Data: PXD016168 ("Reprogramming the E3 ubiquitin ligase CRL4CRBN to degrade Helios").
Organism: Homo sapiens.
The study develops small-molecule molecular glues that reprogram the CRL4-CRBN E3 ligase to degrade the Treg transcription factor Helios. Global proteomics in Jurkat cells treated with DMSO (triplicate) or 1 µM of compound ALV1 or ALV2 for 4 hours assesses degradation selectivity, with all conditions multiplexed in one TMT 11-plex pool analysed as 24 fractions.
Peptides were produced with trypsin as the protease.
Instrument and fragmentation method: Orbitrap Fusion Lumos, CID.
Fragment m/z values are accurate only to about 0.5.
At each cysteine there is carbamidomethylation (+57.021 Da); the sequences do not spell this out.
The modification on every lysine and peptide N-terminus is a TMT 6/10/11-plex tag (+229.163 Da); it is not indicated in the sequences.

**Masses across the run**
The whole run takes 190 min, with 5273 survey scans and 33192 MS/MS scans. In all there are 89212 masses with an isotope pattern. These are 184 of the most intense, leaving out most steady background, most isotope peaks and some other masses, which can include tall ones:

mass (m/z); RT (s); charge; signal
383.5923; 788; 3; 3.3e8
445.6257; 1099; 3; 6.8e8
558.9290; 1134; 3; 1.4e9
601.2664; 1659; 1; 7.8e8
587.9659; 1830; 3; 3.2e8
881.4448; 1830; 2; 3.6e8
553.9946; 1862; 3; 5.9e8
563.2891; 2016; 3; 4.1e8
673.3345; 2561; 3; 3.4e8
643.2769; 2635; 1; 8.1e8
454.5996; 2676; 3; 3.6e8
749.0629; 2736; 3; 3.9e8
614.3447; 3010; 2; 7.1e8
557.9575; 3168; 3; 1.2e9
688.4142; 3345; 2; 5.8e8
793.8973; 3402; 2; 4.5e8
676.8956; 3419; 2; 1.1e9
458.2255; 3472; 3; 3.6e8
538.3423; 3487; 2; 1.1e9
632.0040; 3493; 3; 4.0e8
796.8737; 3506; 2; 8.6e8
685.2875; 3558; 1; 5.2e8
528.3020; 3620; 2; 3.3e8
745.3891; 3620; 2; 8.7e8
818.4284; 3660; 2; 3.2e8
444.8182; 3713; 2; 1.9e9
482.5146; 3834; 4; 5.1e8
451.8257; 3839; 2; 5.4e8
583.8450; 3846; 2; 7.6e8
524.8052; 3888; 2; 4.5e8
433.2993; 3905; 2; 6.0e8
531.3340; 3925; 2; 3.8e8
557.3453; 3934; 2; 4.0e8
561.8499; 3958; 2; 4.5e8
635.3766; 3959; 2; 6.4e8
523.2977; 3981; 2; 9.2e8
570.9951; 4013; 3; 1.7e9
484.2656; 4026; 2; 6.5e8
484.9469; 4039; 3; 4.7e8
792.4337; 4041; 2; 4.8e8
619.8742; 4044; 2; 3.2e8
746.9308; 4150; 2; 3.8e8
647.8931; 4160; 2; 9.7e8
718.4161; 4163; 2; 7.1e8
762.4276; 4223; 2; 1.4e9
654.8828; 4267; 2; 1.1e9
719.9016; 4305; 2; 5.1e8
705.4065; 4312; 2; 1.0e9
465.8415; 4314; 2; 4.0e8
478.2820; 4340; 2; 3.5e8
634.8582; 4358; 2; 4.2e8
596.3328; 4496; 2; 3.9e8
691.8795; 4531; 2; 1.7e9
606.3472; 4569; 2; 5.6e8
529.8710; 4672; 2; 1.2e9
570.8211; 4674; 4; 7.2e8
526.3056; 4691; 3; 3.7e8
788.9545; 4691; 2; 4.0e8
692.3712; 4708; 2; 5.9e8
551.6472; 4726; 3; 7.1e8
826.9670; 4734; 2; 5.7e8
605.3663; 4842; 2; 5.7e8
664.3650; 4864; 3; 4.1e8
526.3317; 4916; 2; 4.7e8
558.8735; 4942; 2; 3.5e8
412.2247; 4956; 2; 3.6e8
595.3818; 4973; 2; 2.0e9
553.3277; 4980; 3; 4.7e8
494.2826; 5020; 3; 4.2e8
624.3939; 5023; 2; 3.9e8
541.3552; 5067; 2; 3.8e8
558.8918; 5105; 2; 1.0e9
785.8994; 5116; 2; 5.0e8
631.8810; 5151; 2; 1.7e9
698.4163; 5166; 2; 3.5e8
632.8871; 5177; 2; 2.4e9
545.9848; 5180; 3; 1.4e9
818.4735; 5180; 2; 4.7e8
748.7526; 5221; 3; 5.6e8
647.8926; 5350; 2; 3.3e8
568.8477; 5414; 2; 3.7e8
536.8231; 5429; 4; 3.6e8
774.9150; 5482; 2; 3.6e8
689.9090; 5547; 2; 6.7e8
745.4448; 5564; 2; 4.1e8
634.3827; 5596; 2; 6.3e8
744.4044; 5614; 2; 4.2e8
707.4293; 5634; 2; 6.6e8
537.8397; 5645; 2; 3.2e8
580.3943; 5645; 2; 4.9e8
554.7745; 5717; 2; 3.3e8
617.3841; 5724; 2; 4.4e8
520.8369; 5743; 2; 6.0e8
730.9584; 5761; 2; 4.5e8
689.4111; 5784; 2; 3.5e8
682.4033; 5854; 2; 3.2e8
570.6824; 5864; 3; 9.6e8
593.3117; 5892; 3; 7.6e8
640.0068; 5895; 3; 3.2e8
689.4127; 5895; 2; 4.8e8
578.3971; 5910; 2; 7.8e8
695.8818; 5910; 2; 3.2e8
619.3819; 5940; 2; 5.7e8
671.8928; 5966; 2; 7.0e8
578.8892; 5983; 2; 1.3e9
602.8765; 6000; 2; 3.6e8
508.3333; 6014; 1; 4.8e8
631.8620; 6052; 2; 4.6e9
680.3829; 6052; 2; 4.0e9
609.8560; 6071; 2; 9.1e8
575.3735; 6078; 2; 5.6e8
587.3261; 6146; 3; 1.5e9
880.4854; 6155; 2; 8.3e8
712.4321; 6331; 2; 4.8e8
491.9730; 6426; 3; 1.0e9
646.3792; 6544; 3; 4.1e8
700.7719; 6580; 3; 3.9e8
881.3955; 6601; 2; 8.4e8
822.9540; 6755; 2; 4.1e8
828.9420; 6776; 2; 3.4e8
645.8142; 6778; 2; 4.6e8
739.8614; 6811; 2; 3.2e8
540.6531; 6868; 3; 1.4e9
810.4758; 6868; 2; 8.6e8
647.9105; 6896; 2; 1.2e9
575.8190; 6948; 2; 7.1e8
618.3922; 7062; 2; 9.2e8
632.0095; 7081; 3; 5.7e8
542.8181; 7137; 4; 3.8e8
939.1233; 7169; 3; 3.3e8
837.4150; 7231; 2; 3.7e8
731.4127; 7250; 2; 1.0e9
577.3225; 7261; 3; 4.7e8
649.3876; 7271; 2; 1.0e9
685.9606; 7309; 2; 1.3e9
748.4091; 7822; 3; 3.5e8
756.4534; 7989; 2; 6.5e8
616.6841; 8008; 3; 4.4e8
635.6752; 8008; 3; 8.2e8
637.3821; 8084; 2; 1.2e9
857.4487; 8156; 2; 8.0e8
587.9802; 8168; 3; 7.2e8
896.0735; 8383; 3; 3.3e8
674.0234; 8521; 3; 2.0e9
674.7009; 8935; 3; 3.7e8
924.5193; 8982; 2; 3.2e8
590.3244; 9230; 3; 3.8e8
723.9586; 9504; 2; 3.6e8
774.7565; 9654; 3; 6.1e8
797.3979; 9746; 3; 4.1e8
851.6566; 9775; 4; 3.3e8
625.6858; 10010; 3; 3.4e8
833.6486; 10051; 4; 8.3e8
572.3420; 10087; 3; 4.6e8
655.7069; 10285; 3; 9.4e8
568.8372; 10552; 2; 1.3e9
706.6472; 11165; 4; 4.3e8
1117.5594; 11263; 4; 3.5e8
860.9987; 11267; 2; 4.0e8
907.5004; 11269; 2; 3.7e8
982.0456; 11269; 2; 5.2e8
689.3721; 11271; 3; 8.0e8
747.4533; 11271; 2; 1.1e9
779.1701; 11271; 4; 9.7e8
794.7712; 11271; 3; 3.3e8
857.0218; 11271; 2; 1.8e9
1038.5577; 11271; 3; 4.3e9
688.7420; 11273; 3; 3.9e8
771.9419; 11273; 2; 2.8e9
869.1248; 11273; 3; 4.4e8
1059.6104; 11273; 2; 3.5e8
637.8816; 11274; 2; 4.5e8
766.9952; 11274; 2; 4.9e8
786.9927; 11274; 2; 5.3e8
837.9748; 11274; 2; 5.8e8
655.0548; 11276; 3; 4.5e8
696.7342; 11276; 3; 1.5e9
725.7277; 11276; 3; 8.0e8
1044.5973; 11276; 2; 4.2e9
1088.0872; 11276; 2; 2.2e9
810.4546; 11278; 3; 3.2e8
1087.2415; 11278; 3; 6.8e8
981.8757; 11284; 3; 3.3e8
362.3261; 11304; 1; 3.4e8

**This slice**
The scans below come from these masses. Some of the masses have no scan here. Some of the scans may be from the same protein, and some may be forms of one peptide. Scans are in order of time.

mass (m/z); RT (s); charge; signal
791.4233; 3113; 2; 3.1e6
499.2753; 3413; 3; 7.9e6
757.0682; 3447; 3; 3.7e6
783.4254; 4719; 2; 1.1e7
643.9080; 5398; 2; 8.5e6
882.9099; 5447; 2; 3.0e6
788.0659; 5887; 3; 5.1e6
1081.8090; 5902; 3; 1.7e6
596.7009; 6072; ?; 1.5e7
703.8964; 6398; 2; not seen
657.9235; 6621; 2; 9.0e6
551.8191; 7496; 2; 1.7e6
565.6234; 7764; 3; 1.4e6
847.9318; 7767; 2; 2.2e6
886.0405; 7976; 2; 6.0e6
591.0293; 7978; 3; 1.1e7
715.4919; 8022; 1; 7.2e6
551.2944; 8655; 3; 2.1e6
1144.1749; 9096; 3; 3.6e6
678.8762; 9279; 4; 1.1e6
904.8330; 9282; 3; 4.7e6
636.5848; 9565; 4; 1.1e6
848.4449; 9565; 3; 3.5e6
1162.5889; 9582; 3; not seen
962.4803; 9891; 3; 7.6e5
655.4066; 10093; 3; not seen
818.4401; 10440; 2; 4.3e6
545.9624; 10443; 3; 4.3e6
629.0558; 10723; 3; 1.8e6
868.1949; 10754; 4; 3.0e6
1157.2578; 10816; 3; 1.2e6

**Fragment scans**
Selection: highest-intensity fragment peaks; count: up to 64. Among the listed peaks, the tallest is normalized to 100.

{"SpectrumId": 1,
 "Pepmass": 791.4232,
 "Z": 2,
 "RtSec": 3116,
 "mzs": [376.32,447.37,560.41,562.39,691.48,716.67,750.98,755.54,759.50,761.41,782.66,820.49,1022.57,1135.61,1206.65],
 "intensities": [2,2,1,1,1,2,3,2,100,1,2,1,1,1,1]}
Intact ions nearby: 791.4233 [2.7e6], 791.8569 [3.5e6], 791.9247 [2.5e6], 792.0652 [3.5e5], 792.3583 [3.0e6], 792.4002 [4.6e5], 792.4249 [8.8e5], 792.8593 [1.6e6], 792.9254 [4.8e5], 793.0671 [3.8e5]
Potential peptides:
  QQM(ox)EMEIAK 0.85
  QQMEM(ox)EIAK 0.05
From: Msx2-interacting protein (SPEN, Q96T58)
Ion assignments under the best match: 376.32 -> y1, 447.37 -> y2, 560.41 -> y3, 1022.57 -> b6, 1135.61 -> b7

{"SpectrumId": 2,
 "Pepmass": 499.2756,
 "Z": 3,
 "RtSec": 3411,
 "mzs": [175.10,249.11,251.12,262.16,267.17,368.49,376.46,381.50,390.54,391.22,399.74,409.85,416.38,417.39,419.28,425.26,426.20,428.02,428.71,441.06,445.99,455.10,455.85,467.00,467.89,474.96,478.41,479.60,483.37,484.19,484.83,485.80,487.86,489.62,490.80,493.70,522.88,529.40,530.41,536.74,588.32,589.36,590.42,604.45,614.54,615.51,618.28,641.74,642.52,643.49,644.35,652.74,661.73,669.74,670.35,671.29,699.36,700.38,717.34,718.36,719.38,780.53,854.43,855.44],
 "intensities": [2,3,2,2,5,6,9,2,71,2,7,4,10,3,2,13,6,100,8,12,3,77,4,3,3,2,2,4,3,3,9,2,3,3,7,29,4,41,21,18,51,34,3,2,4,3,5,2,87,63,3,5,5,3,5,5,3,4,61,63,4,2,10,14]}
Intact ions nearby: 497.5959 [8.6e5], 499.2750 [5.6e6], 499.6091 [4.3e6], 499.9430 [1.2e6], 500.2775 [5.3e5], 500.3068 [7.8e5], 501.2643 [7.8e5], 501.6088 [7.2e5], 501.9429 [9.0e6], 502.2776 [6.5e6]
Potential peptides:
  SVLIHEYYSR 0.99
From: Eukaryotic translation initiation factor 3 subunit F (EIF3F, O00303)
Ion assignments: 262.16 -> y2, 390.54 -> b5++, 416.38 -> b2, 417.39 -> b2 isotope, 425.26 -> y3, 428.02 -> y6++, 455.10 -> b6++, 493.70 -> parent-H2O+++, 529.40 -> b3, 536.74 -> b7++, 588.32 -> y4, 642.52 -> b4, 699.36 -> y5-H2O, 700.38 -> y5-NH3, 717.34 -> y5, 854.43 -> y6

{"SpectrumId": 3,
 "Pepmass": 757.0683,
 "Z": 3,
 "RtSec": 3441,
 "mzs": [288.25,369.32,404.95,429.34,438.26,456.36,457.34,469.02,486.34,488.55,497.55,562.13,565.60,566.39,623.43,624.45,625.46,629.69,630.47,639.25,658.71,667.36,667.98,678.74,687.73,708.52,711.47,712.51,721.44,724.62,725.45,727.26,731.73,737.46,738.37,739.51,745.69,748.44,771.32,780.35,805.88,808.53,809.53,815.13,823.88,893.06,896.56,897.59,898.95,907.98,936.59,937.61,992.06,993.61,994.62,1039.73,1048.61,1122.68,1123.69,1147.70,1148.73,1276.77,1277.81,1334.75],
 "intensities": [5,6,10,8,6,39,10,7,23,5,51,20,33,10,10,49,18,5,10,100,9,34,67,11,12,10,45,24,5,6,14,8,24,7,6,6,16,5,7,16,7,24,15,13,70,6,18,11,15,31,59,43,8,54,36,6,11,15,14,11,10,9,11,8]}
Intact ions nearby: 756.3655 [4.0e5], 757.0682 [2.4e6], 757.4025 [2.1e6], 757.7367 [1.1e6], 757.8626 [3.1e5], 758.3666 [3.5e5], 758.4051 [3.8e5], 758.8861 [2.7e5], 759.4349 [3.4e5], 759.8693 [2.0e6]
Potential peptides:
  AGAGPPGAQGPGPEGQSPAPALR 0.99
From: Ras and Rab interactor-like protein (RINL, Q6ZS11)
Ion assignments: 288.25 -> y2, 369.32 -> b7++, 404.95 -> b8++, 429.34 -> b3, 438.26 -> y4-H2O, 456.36 -> y4, 457.34 -> y4 isotope, 486.34 -> b4, 497.55 -> b10++, 562.13 -> y11++, 565.60 -> b12-H2O++, 624.45 -> y6, 625.46 -> y6 isotope, 639.25 -> y13++, 667.36 -> y14++, 687.73 -> b14++, 711.47 -> y7, 712.51 -> y7 isotope, 731.73 -> y15++, 737.46 -> b7, 780.35 -> b16++, 808.53 -> b8, 809.53 -> b8 isotope, 823.88 -> b17++, 896.56 -> y9, 897.59 -> y9 isotope, 936.59 -> b9, 937.61 -> b9 isotope, 993.61 -> b10, 994.62 -> b10 isotope, 1122.68 -> y11, 1147.70 -> b12, 1276.77 -> y13

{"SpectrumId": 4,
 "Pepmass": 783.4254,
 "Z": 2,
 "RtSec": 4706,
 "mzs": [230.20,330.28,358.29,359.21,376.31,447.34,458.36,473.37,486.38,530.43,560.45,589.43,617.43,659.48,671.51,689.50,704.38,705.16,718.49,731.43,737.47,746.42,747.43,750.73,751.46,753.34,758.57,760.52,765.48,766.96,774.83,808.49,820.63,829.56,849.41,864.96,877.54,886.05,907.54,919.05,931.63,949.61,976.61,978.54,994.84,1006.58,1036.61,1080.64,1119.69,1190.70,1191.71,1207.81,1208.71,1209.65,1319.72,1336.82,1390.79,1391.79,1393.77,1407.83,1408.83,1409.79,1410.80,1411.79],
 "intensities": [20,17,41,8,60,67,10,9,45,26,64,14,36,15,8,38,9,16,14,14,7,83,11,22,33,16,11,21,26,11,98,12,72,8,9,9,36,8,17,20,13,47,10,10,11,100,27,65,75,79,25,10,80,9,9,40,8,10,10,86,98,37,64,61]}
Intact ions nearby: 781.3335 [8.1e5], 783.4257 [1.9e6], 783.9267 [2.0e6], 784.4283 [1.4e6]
Compared with scan 1, the neutral mass is about 16.00 Da lighter. Shared peaks include that scan's y1, y2 and y3. Shifted by that mass: scan 1's b6 to 1006.58, b7 to 1119.69.
Potential peptides:
  QQMEMEIAK 0.99
From: Msx2-interacting protein (SPEN, Q96T58)
Ion assignments: 330.28 -> a1, 358.29 -> b1, 359.21 -> b1 isotope, 376.31 -> y1, 447.34 -> y2, 458.36 -> a2, 486.38 -> b2, 560.45 -> y3, 589.43 -> a3, 617.43 -> b3, 671.51 -> y4-H2O, 689.50 -> y4, 718.49 -> a4, 746.42 -> b4, 747.43 -> b4 isotope, 774.83 -> parent-H2O++, 820.63 -> y5, 877.54 -> b5, 931.63 -> y6-H2O, 949.61 -> y6, 978.54 -> a6, 1006.58 -> b6, 1080.64 -> y7, 1119.69 -> b7, 1190.70 -> b8, 1208.71 -> y8, 1209.65 -> y8 isotope

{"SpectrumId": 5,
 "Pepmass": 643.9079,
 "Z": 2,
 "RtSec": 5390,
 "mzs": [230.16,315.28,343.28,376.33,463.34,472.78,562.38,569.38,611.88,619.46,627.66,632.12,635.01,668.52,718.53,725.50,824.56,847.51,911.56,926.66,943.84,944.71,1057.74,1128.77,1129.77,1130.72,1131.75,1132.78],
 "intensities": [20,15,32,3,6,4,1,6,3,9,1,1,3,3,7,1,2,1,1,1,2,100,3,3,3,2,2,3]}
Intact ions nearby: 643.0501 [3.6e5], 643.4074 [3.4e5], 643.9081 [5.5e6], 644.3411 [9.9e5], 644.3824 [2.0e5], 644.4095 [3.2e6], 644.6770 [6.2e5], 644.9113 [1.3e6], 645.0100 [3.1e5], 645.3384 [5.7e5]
Potential peptides:
  IPEVGVSK 0.99
From: Angiogenic factor with G patch and FHA domains 1 (AGGF1, Q8N302)
Ion assignments: 315.28 -> a1, 343.28 -> b1, 376.33 -> y1, 463.34 -> y2, 472.78 -> y7++, 562.38 -> y3, 569.38 -> b3, 619.46 -> y4, 635.01 -> parent-H2O++, 668.52 -> b4, 718.53 -> y5, 725.50 -> b5, 824.56 -> b6, 911.56 -> b7, 944.71 -> y7

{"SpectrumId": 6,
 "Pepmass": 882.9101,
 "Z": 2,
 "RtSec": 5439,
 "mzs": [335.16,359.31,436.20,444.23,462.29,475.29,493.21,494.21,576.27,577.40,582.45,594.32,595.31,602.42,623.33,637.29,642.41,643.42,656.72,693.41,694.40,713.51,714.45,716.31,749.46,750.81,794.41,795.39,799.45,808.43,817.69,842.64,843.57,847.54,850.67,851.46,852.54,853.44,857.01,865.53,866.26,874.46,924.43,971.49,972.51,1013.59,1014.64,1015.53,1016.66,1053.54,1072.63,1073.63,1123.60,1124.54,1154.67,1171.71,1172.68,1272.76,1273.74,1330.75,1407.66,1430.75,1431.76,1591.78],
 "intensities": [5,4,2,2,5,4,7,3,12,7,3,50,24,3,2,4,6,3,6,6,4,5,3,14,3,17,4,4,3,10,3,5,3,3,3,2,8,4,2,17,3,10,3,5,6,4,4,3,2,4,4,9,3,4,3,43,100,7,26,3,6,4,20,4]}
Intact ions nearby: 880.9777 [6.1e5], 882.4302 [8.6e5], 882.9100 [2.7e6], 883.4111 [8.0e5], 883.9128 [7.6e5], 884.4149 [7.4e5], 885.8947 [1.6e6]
Potential peptides:
  EPWAEETVTGTSDN 0.99
From: Ras and Rab interactor-like protein (RINL, Q6ZS11)
Ion assignments: 335.16 -> y3, 359.31 -> b1, 436.20 -> y4, 475.29 -> y5-H2O, 493.21 -> y5, 576.27 -> y6-H2O, 594.32 -> y6, 595.31 -> y6 isotope, 642.41 -> b3, 693.41 -> y7, 713.51 -> b4, 714.45 -> b4 isotope, 794.41 -> y8, 842.64 -> b5, 843.57 -> b5 isotope, 971.49 -> b6, 1072.63 -> b7, 1123.60 -> y11, 1171.71 -> b8, 1272.76 -> b9, 1430.75 -> b11

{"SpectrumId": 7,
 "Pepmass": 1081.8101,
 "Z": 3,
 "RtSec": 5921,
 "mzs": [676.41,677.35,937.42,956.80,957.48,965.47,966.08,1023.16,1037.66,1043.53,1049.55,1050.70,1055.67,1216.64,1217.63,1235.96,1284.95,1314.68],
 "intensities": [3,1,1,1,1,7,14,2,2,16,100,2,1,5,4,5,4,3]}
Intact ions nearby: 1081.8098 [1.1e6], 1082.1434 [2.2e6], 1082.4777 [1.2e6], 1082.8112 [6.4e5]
Potential peptides:
  TVMDGGLES(ph)DGPNMTENGLEDESRPQR 0.50
From: RNA-binding protein FXR2 (FXR2, P51116), if the peptide is right
Ion assignments: 676.41 -> b4, 677.35 -> b4 isotope, 965.47 -> y17++, 1049.55 -> parent-H3PO4+++, 1216.64 -> b10-H3PO4, 1217.63 -> b10-H3PO4 isotope, 1235.96 -> y23-H3PO4++, 1284.95 -> y23++, 1314.68 -> b10

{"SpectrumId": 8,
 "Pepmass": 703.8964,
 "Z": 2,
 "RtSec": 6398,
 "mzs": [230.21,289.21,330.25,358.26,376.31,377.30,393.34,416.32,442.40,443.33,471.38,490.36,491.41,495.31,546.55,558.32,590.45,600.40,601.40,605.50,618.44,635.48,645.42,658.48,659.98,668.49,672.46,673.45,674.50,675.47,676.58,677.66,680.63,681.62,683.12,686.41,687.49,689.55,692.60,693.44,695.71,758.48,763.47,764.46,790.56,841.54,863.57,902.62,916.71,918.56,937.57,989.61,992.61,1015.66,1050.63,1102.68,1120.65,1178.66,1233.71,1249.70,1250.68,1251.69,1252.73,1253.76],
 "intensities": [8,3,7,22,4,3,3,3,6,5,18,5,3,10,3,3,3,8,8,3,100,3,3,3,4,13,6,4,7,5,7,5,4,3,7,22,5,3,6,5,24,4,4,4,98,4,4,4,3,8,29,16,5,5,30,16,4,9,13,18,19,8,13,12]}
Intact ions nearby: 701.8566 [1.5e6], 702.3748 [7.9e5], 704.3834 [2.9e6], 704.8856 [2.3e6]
Potential peptides: no peptide assigned

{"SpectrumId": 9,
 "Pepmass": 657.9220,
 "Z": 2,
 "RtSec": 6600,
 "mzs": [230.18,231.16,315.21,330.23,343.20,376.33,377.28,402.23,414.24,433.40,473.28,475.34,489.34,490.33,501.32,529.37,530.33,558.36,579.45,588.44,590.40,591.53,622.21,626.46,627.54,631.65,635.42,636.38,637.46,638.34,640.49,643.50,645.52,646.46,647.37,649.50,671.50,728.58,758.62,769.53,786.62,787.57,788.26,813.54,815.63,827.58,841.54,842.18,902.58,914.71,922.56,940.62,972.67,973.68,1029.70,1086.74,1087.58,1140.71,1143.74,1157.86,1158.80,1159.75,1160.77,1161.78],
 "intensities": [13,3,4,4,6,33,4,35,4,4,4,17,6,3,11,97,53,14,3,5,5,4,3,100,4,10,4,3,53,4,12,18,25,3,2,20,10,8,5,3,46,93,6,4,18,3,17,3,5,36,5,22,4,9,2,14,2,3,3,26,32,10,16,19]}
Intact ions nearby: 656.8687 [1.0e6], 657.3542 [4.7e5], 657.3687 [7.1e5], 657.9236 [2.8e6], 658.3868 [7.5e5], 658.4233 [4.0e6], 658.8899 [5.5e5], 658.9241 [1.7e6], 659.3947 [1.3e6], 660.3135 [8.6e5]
Potential peptides:
  LADPVTLK 0.98
From: Msx2-interacting protein (SPEN, Q96T58)
Ion assignments: 315.21 -> a1, 343.20 -> b1, 376.33 -> y1, 377.28 -> y1 isotope, 414.24 -> b2, 489.34 -> y2, 501.32 -> a3, 529.37 -> b3, 590.40 -> y3, 626.46 -> b4, 627.54 -> b4 isotope, 671.50 -> y4-H2O, 769.53 -> y5-NH3, 786.62 -> y5, 972.67 -> y7

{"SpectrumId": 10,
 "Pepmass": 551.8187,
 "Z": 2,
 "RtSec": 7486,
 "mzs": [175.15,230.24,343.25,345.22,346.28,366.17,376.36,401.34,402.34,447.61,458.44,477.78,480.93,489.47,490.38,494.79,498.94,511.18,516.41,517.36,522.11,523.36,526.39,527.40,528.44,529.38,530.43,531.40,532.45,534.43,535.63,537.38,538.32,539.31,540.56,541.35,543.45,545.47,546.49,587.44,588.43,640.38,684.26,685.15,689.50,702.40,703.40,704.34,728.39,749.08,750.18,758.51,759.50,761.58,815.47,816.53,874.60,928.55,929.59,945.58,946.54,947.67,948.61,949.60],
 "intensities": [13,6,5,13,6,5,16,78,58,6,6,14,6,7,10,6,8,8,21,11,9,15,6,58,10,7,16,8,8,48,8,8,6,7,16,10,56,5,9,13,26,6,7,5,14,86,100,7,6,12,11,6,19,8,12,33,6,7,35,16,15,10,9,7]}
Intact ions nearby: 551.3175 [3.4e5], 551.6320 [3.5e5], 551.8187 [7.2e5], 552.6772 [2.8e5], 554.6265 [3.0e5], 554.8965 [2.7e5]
Potential peptides:
  DLEDLLR 0.99
From: Zinc finger and SCAN domain-containing protein 5A (ZSCAN5A, Q9BUG6) (or a close relative)
Ion assignments: 175.15 -> y1, 345.22 -> b1, 401.34 -> y3, 458.44 -> b2, 516.41 -> y4, 587.44 -> b3, 702.40 -> b4, 758.51 -> y6, 815.47 -> b5, 928.55 -> b6

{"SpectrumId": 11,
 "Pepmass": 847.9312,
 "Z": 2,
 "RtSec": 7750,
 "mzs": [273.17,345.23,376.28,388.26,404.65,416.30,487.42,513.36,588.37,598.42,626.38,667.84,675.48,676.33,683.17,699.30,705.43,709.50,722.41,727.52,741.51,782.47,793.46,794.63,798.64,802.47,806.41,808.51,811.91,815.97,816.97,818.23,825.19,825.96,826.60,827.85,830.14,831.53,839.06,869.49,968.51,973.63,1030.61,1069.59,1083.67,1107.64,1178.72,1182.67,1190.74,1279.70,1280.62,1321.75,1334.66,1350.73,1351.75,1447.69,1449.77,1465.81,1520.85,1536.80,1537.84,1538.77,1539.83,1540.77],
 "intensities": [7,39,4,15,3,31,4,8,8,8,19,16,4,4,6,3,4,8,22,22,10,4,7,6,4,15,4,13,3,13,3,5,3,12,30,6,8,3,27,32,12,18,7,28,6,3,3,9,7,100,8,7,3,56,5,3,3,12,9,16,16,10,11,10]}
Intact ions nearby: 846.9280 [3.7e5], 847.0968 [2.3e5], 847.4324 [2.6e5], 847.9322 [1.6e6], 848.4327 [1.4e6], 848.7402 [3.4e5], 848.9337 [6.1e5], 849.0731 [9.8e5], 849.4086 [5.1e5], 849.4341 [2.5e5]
Potential peptides:
  DAPITVFGCMQAR 0.99
From: Ubiquitin-associated and SH3 domain-containing protein B (UBASH3B, Q8TF42)
Ion assignments: 345.23 -> b1, 388.26 -> a2, 416.30 -> b2, 513.36 -> b3, 598.42 -> a4, 626.38 -> b4, 705.43 -> y6-NH3, 709.50 -> b5-H2O, 722.41 -> y6, 727.52 -> b5, 798.64 -> a6, 808.51 -> b6-H2O, 826.60 -> b6, 839.06 -> parent-H2O++, 869.49 -> y7, 968.51 -> y8, 973.63 -> b7, 1030.61 -> b8, 1069.59 -> y9, 1182.67 -> y10, 1190.74 -> b9, 1279.70 -> y11, 1280.62 -> y11 isotope, 1321.75 -> b10, 1350.73 -> y12, 1351.75 -> y12 isotope, 1449.77 -> b11, 1520.85 -> b12

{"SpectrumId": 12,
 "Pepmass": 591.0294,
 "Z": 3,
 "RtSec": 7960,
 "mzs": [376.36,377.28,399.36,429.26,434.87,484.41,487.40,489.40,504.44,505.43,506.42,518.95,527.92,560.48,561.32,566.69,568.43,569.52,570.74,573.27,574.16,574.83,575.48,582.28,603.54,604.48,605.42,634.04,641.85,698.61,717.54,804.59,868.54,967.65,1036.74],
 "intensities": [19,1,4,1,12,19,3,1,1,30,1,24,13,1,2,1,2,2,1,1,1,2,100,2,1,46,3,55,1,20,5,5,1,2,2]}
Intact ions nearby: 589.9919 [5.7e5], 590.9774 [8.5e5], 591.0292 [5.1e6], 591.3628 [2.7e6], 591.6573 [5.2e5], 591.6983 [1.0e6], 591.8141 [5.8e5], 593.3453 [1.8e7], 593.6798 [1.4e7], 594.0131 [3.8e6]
Potential peptides:
  TPVQAAAVSIVEK 0.99
From: Msx2-interacting protein (SPEN, Q96T58)
Ion assignments: 376.36 -> y1, 377.28 -> y1 isotope, 399.36 -> b6++, 434.87 -> b7++, 484.41 -> b8++, 487.40 -> y2-H2O, 505.43 -> y2, 506.42 -> y2 isotope, 518.95 -> b9-H2O++, 527.92 -> b9++, 575.48 -> b10-H2O++, 604.48 -> y3, 605.42 -> y3 isotope, 634.04 -> b11++, 698.61 -> b12++, 717.54 -> y4, 804.59 -> y5, 868.54 -> b7, 967.65 -> b8, 1036.74 -> b9-H2O

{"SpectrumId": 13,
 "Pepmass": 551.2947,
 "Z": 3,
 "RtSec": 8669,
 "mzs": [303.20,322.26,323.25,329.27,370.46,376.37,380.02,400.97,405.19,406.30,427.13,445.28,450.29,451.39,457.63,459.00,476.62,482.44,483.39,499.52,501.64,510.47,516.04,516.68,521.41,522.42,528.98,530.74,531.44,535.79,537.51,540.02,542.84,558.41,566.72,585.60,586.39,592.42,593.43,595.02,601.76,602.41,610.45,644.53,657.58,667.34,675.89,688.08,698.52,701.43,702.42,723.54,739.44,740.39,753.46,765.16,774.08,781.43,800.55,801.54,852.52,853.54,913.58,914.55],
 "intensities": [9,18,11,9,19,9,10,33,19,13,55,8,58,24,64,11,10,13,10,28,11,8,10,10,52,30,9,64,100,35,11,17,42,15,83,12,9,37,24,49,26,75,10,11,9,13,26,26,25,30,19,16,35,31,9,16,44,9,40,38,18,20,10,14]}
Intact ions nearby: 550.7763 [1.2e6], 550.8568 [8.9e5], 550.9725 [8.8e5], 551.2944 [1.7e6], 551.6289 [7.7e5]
Potential peptides:
  IDNEVLM(ox)AAFQR 0.99
From: Protein mono-ADP-ribosyltransferase PARP9 (PARP9, Q8IXQ6)
Ion assignments: 303.20 -> y2, 370.46 -> y6++, 427.13 -> y7++, 450.29 -> y3, 451.39 -> y3 isotope, 457.63 -> b6++, 476.62 -> y8++, 521.41 -> y4, 530.74 -> b7++, 566.72 -> b8++, 592.42 -> y5, 701.43 -> b4, 739.44 -> y6 or b11++, 800.55 -> b5, 852.52 -> y7, 913.58 -> b6

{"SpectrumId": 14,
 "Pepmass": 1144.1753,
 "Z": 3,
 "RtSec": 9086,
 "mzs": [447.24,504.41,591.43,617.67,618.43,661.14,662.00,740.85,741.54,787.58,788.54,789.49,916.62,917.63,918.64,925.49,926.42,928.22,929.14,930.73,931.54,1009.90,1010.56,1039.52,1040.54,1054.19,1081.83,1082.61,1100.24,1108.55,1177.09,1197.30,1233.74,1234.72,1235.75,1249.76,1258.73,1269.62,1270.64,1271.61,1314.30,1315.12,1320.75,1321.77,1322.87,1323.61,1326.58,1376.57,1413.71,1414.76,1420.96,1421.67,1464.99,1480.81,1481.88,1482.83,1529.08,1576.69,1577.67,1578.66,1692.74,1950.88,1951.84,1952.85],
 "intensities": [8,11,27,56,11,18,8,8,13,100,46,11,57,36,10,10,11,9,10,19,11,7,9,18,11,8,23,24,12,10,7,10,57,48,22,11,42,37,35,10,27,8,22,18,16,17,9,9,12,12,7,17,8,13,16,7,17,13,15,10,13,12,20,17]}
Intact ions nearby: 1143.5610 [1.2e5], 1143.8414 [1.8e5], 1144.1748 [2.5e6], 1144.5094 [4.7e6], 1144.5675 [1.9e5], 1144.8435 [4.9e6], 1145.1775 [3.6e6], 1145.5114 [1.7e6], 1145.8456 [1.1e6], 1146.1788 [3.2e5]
Potential peptides:
  FSDCWNTEGSYDCVCSPGYEPVSGAK 0.99
From: Adhesion G protein-coupled receptor E2 (ADGRE2, Q9UHX3) (or a close relative)
Ion assignments: 447.24 -> y2, 504.41 -> y3, 591.43 -> y4, 617.67 -> y10++, 661.14 -> y11++, 740.85 -> y12++, 787.58 -> y6, 788.54 -> y6 isotope, 916.62 -> y7, 917.63 -> y7 isotope, 925.49 -> b5, 926.42 -> b13++, 928.22 -> y15++, 1009.90 -> y16++, 1039.52 -> b6, 1040.54 -> b6 isotope, 1081.83 -> y18++, 1233.74 -> y10, 1234.72 -> y10 isotope, 1269.62 -> b8, 1270.64 -> b8 isotope, 1320.75 -> y11, 1321.77 -> y11 isotope, 1326.58 -> b9, 1413.71 -> b10, 1414.76 -> b10 isotope, 1420.96 -> b22++, 1480.81 -> y12, 1576.69 -> b11, 1577.67 -> b11 isotope, 1950.88 -> b14

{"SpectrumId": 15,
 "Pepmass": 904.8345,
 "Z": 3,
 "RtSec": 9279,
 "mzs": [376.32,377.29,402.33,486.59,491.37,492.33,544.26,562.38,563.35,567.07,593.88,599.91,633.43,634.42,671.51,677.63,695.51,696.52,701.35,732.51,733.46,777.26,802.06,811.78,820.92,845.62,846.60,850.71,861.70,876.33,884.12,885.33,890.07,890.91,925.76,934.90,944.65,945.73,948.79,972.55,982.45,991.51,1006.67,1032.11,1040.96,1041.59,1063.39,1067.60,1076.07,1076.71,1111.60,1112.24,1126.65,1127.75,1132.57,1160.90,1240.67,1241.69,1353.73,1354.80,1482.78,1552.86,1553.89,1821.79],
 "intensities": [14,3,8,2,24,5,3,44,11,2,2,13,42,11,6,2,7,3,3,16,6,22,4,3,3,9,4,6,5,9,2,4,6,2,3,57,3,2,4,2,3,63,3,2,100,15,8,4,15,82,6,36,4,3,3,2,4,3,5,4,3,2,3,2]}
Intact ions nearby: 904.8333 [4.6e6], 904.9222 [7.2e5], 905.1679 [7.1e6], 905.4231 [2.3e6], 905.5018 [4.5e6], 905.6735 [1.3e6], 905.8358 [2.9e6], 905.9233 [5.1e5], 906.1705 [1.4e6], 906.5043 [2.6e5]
Potential peptides:
  TAPPVTNNSEIQASEVLVAADK 0.99
From: Msx2-interacting protein (SPEN, Q96T58)
Ion assignments: 376.32 -> y1, 377.29 -> y1 isotope, 402.33 -> b2, 491.37 -> y2, 492.33 -> y2 isotope, 562.38 -> y3, 563.35 -> y3 isotope, 633.43 -> y4, 634.42 -> y4 isotope, 671.51 -> y11-H2O++, 695.51 -> b5, 696.52 -> b5 isotope, 732.51 -> y5, 733.46 -> y5 isotope, 777.26 -> b13++, 845.62 -> y6, 846.60 -> y6 isotope, 876.33 -> b15-H2O++, 934.90 -> b16++, 944.65 -> y7, 945.73 -> y7 isotope, 991.51 -> b17++, 1006.67 -> b8-H2O, 1040.96 -> b18++, 1076.07 -> b19++, 1111.60 -> b9, 1240.67 -> b10, 1241.69 -> b10 isotope, 1353.73 -> b11, 1354.80 -> b11 isotope, 1552.86 -> b13, 1553.89 -> b13 isotope

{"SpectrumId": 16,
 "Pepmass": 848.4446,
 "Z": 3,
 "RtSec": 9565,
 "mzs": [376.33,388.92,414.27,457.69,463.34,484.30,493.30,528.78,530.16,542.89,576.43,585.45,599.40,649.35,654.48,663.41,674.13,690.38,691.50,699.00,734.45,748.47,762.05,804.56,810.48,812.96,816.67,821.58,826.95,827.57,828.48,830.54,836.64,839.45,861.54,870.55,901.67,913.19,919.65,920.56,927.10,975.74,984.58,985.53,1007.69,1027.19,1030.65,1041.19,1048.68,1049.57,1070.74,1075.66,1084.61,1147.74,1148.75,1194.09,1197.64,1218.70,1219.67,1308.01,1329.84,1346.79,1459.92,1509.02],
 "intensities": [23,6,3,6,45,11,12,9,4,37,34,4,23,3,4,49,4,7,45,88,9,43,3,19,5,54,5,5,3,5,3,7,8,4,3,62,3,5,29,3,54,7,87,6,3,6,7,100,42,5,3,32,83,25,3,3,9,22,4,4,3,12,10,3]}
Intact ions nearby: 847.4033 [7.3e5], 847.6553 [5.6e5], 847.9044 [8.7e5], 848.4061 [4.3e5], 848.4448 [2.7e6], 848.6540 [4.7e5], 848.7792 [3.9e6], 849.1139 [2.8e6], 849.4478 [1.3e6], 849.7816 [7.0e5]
Potential peptides:
  NGECHSAVIQAVEDLDLSK 0.99
From: Small subunit processome component 20 homolog (UTP20, O75691)
Ion assignments: 376.33 -> y1, 414.27 -> b5++, 457.69 -> b6++, 463.34 -> y2, 484.30 -> b7-H2O++, 493.30 -> b7++, 542.89 -> b8++, 576.43 -> y3, 599.40 -> b9++, 654.48 -> b10-H2O++, 663.41 -> b10++, 674.13 -> y10++, 690.38 -> b4, 691.50 -> y4, 699.00 -> b11++, 734.45 -> y18+++, 748.47 -> b12++, 804.56 -> y5, 810.48 -> b5-NH3, 812.96 -> b13++, 827.57 -> b5, 828.48 -> b5 isotope, 861.54 -> b14-H2O++, 870.55 -> b14++, 901.67 -> y6-H2O, 919.65 -> y6, 920.56 -> y6 isotope, 927.10 -> b15++, 984.58 -> b16++, 985.53 -> b7, 1007.69 -> y16++, 1030.65 -> y7-H2O, 1041.19 -> b17++, 1048.68 -> y7, 1049.57 -> y7 isotope, 1075.66 -> b18-H2O++, 1084.61 -> b8 or b18++, 1147.74 -> y8, 1148.75 -> y8 isotope, 1197.64 -> b9, 1218.70 -> y9, 1219.67 -> y9 isotope, 1346.79 -> y10, 1459.92 -> y11

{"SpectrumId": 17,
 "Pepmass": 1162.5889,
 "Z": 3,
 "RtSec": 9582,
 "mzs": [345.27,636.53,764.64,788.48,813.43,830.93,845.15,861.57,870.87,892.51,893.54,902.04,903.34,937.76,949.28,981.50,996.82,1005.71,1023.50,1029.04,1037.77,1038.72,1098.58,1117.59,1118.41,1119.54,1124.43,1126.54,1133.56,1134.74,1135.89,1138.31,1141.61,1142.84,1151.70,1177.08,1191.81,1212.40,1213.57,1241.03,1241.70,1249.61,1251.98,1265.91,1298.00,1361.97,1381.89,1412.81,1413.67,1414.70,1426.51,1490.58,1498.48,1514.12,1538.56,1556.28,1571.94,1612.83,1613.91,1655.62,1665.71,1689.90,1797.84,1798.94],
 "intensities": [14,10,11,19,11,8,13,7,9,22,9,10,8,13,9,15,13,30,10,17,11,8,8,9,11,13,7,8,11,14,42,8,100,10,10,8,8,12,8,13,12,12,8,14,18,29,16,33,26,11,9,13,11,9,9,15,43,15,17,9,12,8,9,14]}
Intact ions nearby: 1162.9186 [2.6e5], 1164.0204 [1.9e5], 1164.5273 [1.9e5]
Potential peptides:
  N(deam)GKPENNTM(ox)NINASIYDEIQQEMK 0.45
  NGKPENN(deam)TM(ox)NINASIYDEIQQEMK 0.30
  NGKPENNTM(ox)N(deam)INASIYDEIQQEMK 0.15
  NGKPEN(deam)NTM(ox)NINASIYDEIQQEMK 0.10
From: DNA-binding protein SATB1 (SATB1, Q01826)
Ion assignments under the best match: 345.27 -> b1, 636.53 -> y3, 764.64 -> y4, 788.48 -> b10++, 845.15 -> b11++, 892.51 -> y5, 893.54 -> y5 isotope, 902.04 -> b12++, 937.76 -> b13++, 1005.71 -> y6, 1037.77 -> b15++, 1117.59 -> y7-NH3, 1119.54 -> b16++, 1134.74 -> y7, 1177.08 -> b17++, 1241.03 -> b18++, 1249.61 -> y8, 1298.00 -> b19++, 1361.97 -> b20++, 1412.81 -> y9, 1413.67 -> y9 isotope, 1490.58 -> b22++, 1612.83 -> y11, 1613.91 -> y11 isotope, 1797.84 -> y13

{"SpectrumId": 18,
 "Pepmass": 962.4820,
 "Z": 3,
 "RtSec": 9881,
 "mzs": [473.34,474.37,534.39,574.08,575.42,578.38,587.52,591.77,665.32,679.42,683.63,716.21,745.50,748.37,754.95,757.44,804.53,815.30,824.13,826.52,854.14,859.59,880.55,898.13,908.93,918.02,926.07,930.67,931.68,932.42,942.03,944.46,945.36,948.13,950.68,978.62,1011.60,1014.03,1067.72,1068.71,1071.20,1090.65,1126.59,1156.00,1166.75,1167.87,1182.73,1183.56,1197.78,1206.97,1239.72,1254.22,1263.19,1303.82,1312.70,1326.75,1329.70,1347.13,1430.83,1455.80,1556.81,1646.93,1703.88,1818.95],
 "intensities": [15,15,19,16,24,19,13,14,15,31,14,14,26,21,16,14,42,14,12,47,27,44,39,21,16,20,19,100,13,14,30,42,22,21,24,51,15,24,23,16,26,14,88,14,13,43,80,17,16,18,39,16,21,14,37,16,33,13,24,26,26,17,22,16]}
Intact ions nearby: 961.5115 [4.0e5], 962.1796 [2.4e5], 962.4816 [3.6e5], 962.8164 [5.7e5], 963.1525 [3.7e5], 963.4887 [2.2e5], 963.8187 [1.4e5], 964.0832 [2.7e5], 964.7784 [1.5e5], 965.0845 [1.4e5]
Potential peptides:
  GAGYTFGQDISETFN(deam)HANGLTLVSR 0.98
From: Serine/threonine-protein phosphatase 2A catalytic subunit alpha isoform (PPP2CA, P67775) (or a close relative)
Ion assignments: 474.37 -> y4, 534.39 -> y10++, 575.42 -> y5, 578.38 -> b4, 587.52 -> y16+++, 665.32 -> y12++, 679.42 -> b5, 716.21 -> y13++, 745.50 -> y7, 824.13 -> y15++, 826.52 -> b6, 859.59 -> y8, 880.55 -> y16++, 930.67 -> y9, 931.68 -> y9 isotope, 978.62 -> b16++, 1011.60 -> b8, 1014.03 -> b17++, 1067.72 -> y10, 1068.71 -> y10 isotope, 1071.20 -> b18++, 1090.65 -> b19-H2O++, 1126.59 -> b9, 1156.00 -> b20++, 1182.73 -> y11, 1183.56 -> y11 isotope, 1197.78 -> b21-H2O++, 1206.97 -> b21++, 1239.72 -> b10, 1254.22 -> b22-H2O++, 1263.19 -> b22++, 1303.82 -> b23-H2O++, 1312.70 -> b23++, 1326.75 -> b11, 1329.70 -> y12, 1430.83 -> y13, 1455.80 -> b12, 1556.81 -> b13, 1646.93 -> y15, 1703.88 -> b14, 1818.95 -> b15

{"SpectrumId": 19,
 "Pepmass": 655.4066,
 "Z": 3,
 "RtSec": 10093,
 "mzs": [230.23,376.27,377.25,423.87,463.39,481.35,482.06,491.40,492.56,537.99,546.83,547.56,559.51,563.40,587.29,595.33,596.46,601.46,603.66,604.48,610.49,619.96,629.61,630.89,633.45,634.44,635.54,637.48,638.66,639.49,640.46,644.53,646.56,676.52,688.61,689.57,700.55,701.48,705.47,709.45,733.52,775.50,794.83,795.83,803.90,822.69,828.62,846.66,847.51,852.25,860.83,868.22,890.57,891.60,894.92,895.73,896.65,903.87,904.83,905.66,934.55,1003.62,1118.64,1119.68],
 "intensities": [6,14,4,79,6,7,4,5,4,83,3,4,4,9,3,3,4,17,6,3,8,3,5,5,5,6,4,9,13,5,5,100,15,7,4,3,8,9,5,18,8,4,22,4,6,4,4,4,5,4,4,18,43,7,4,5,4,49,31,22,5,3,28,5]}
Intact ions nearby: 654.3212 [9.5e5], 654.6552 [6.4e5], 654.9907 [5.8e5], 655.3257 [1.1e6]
Potential peptides:
  FGEIVDIDIKK 0.99
From: Msx2-interacting protein (SPEN, Q96T58)
Ion assignments: 376.27 -> y1, 423.87 -> y3++, 537.99 -> y5++, 563.40 -> b3, 644.53 -> y7++, 676.52 -> b4, 701.48 -> y8++, 733.52 -> y2, 775.50 -> b5, 794.83 -> y10++, 828.62 -> y3-H2O, 846.66 -> y3, 890.57 -> b6, 891.60 -> b6 isotope, 1003.62 -> b7, 1118.64 -> b8, 1119.68 -> b8 isotope

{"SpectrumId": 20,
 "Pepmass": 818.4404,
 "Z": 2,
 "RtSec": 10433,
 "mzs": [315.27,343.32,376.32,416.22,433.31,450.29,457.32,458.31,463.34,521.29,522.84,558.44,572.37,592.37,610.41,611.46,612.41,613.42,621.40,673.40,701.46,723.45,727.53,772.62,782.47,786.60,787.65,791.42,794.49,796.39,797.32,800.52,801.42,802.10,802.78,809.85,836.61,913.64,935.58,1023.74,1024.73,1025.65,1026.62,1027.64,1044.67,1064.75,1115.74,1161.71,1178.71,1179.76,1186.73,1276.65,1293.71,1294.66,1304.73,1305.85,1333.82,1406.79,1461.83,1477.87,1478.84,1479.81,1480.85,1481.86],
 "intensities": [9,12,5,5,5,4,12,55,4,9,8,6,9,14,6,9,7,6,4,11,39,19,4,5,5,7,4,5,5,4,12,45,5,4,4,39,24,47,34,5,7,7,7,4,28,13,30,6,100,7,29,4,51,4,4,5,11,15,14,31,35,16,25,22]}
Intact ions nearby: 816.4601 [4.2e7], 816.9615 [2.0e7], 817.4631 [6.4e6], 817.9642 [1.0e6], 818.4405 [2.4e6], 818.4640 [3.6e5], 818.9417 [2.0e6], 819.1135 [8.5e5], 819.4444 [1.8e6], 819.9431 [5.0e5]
Compared with scan 13, the neutral mass is about 16.00 Da lighter. Shared peaks include that scan's b4, b5, b6, y3, y4 and y5. Moved by the same mass: that scan's y7 to 836.61.
Potential peptides:
  IDNEVLMAAFQR 0.99
From: Protein mono-ADP-ribosyltransferase PARP9 (PARP9, Q8IXQ6)
Ion assignments: 315.27 -> a1, 343.32 -> b1, 433.31 -> y3-NH3, 450.29 -> y3, 458.31 -> b2, 521.29 -> y4, 572.37 -> b3, 592.37 -> y5, 673.40 -> a4, 701.46 -> b4, 723.45 -> y6, 772.62 -> a5, 782.47 -> b5-H2O, 800.52 -> b5, 801.42 -> b5 isotope, 809.85 -> parent-H2O++, 836.61 -> y7, 913.64 -> b6, 935.58 -> y8, 1044.67 -> b7, 1064.75 -> y9, 1115.74 -> b8, 1161.71 -> y10-NH3, 1178.71 -> y10, 1179.76 -> y10 isotope, 1186.73 -> b9, 1276.65 -> y11-NH3, 1293.71 -> y11, 1294.66 -> y11 isotope, 1305.85 -> a10, 1333.82 -> b10, 1461.83 -> b11

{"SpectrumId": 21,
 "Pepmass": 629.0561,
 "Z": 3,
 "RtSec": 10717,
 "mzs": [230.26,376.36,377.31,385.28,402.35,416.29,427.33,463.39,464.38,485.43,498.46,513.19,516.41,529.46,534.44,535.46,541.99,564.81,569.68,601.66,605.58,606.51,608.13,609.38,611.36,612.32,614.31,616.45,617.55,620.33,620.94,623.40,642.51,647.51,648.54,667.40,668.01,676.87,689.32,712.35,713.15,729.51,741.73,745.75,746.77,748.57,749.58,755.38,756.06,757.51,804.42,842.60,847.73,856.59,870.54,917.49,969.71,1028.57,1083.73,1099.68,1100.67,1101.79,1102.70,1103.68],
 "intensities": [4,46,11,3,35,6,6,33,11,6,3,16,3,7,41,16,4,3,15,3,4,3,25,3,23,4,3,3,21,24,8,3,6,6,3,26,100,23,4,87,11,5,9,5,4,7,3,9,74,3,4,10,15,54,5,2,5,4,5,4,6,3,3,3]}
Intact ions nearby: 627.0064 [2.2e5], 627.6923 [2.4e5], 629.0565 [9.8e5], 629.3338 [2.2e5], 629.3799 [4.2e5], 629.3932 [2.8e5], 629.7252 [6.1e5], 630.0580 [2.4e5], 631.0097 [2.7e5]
Potential peptides:
  NTPLLGQALTIASK 0.90
From: Centromere protein N (CENPN, Q96H22)
Ion assignments: 376.36 -> y1, 377.31 -> y1 isotope, 427.33 -> b2-H2O, 463.39 -> y2, 464.38 -> y2 isotope, 513.19 -> b8++, 516.41 -> y3-H2O, 534.44 -> y3, 535.46 -> y3 isotope, 569.68 -> b9++, 611.36 -> b10-H2O++ or b10-NH3++, 620.33 -> b10++, 647.51 -> y4, 648.54 -> y4 isotope, 667.40 -> b11-H2O++, 676.87 -> b11++, 712.35 -> b12++, 748.57 -> y5, 749.58 -> y5 isotope, 755.38 -> b13++

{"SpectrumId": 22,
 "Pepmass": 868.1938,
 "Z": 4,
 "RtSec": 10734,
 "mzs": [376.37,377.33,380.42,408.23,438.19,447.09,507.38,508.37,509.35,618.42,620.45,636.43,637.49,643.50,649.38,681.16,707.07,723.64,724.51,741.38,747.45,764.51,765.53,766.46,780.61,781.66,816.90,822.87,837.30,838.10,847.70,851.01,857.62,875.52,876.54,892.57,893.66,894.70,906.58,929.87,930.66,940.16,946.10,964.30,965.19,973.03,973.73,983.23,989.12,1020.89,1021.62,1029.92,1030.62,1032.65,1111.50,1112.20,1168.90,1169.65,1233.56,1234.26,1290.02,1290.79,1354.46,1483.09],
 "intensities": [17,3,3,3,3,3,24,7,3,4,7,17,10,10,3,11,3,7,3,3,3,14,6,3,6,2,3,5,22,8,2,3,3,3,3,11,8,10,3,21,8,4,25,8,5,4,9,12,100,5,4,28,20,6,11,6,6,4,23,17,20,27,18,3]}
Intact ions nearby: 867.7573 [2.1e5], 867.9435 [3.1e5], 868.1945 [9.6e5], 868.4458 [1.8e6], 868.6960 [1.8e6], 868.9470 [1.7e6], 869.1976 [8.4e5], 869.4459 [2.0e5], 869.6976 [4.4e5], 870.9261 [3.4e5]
Potential peptides:
  N(deam)GKPENNTMNINASIYDEIQQEMK 0.75
  NGKPEN(deam)NTMNINASIYDEIQQEMK 0.05
  NGKPENN(deam)TMNINASIYDEIQQEMK 0.05
From: DNA-binding protein SATB1 (SATB1, Q01826)
Ion assignments under the best match: 376.37 -> y1, 377.33 -> y1 isotope, 380.42 -> b3++, 507.38 -> y2, 508.37 -> y2 isotope, 618.42 -> y3-H2O, 636.43 -> y3, 707.07 -> y9++, 723.64 -> b9++, 747.45 -> y4-NH3, 764.51 -> y4, 765.53 -> y4 isotope, 780.61 -> b10++, 837.30 -> b11++, 875.52 -> y5-NH3, 892.57 -> y5, 929.87 -> b13++, 964.30 -> b14-H2O++, 973.03 -> b14++, 1029.92 -> b15++, 1111.50 -> b16++, 1168.90 -> b17++, 1233.56 -> b18++, 1234.26 -> y19-H2O++, 1290.02 -> b19++

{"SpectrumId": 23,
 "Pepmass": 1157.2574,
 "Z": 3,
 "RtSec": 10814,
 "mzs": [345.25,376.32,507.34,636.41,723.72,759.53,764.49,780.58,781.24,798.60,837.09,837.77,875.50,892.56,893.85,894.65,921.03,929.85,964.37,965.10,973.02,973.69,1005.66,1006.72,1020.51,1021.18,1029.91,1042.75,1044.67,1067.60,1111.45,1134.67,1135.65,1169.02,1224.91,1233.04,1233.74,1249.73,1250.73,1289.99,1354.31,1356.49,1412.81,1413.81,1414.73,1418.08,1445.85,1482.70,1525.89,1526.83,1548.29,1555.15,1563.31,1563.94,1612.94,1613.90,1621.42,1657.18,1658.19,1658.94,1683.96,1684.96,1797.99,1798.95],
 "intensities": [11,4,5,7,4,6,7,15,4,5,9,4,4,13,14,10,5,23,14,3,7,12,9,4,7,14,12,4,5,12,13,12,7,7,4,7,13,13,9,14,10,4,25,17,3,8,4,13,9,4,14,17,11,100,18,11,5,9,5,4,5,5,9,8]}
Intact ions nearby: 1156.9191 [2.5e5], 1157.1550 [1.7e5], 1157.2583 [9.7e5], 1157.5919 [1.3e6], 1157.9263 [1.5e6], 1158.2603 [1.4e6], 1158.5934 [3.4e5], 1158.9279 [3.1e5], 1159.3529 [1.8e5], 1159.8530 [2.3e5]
Potential peptides:
  N(deam)GKPENNTMNINASIYDEIQQEMK 0.95
From: DNA-binding protein SATB1 (SATB1, Q01826)
Ion assignments: 345.25 -> b1, 376.32 -> y1, 507.34 -> y2, 636.41 -> y3, 759.53 -> b3, 764.49 -> y4, 780.58 -> b10++, 837.09 -> b11++, 875.50 -> y5-NH3, 892.56 -> y5, 893.85 -> b12++, 929.85 -> b13++, 973.02 -> b14++, 1005.66 -> y6, 1006.72 -> y6 isotope, 1020.51 -> b15-H2O++, 1029.91 -> b15++, 1042.75 -> y23+++, 1111.45 -> b16++, 1134.67 -> y7, 1135.65 -> y7 isotope, 1233.04 -> b18++, 1249.73 -> y8, 1250.73 -> y8 isotope, 1289.99 -> b19++, 1356.49 -> y21++, 1412.81 -> y9, 1413.81 -> y9 isotope, 1418.08 -> b21++, 1445.85 -> b9, 1482.70 -> b22++, 1525.89 -> y10, 1526.83 -> y10 isotope, 1563.31 -> y23++, 1612.94 -> y11, 1613.90 -> y11 isotope, 1683.96 -> y12, 1684.96 -> y12 isotope, 1797.99 -> y13, 1798.95 -> y13 isotope

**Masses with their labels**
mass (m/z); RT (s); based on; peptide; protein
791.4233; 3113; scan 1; QQM(ox)EMEIAK (site uncertain); SPEN
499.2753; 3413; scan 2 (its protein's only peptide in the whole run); SVLIHEYYSR; EIF3F (rests on one peptide)
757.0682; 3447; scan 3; AGAGPPGAQGPGPEGQSPAPALR; RINL
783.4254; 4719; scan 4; QQMEMEIAK; SPEN
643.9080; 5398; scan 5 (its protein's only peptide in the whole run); IPEVGVSK; AGGF1 (rests on one peptide)
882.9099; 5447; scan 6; EPWAEETVTGTSDN; RINL
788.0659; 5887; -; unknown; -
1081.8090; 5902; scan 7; TVMDGGLES(ph)DGPNMTENGLEDESRPQR (uncertain); FXR2, if the peptide is right
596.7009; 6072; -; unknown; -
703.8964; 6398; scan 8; unknown; -
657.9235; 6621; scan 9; LADPVTLK; SPEN
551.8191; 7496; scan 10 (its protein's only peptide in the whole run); DLEDLLR; ZSCAN5A (or a close relative) (rests on one peptide)
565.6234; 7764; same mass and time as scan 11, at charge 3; DAPITVFGCMQAR; UBASH3B
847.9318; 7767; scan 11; DAPITVFGCMQAR; UBASH3B
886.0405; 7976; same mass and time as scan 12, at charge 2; TPVQAAAVSIVEK; SPEN
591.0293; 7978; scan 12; TPVQAAAVSIVEK; SPEN
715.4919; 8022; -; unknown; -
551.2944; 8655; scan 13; IDNEVLM(ox)AAFQR; PARP9
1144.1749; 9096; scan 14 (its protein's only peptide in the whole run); FSDCWNTEGSYDCVCSPGYEPVSGAK; ADGRE2 (or a close relative) (rests on one peptide)
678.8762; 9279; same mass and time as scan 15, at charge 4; TAPPVTNNSEIQASEVLVAADK; SPEN
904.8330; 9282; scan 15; TAPPVTNNSEIQASEVLVAADK; SPEN
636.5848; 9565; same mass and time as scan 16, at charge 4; NGECHSAVIQAVEDLDLSK; UTP20
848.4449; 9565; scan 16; NGECHSAVIQAVEDLDLSK; UTP20
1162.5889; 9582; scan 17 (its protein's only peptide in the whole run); N(deam)GKPENNTM(ox)NINASIYDEIQQEMK (site uncertain); SATB1 (rests on one peptide)
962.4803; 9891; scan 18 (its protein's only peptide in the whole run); GAGYTFGQDISETFN(deam)HANGLTLVSR; PPP2CA (or a close relative) (rests on one peptide)
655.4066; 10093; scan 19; FGEIVDIDIKK; SPEN
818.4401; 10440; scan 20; IDNEVLMAAFQR; PARP9
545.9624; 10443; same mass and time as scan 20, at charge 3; IDNEVLMAAFQR; PARP9
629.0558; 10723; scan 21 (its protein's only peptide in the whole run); NTPLLGQALTIASK; CENPN (rests on one peptide)
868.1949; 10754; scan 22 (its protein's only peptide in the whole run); N(deam)GKPENNTMNINASIYDEIQQEMK (site uncertain); SATB1 (rests on one peptide)
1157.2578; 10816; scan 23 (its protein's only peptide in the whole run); N(deam)GKPENNTMNINASIYDEIQQEMK; SATB1 (rests on one peptide)

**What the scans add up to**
- Scans 1, 4, 9, 12, 15 and 19: 5 peptides of Msx2-interacting protein (SPEN, Q96T58). These scans cover residues 461-471, 1180-1188, 1826-1838, 2586-2607 and 2960-2967 of its 3664 residues.
- Scans 3 and 6: 2 peptides of Ras and Rab interactor-like protein (RINL, Q6ZS11). These scans cover residues 385-407 and 553-566 of its 566 residues.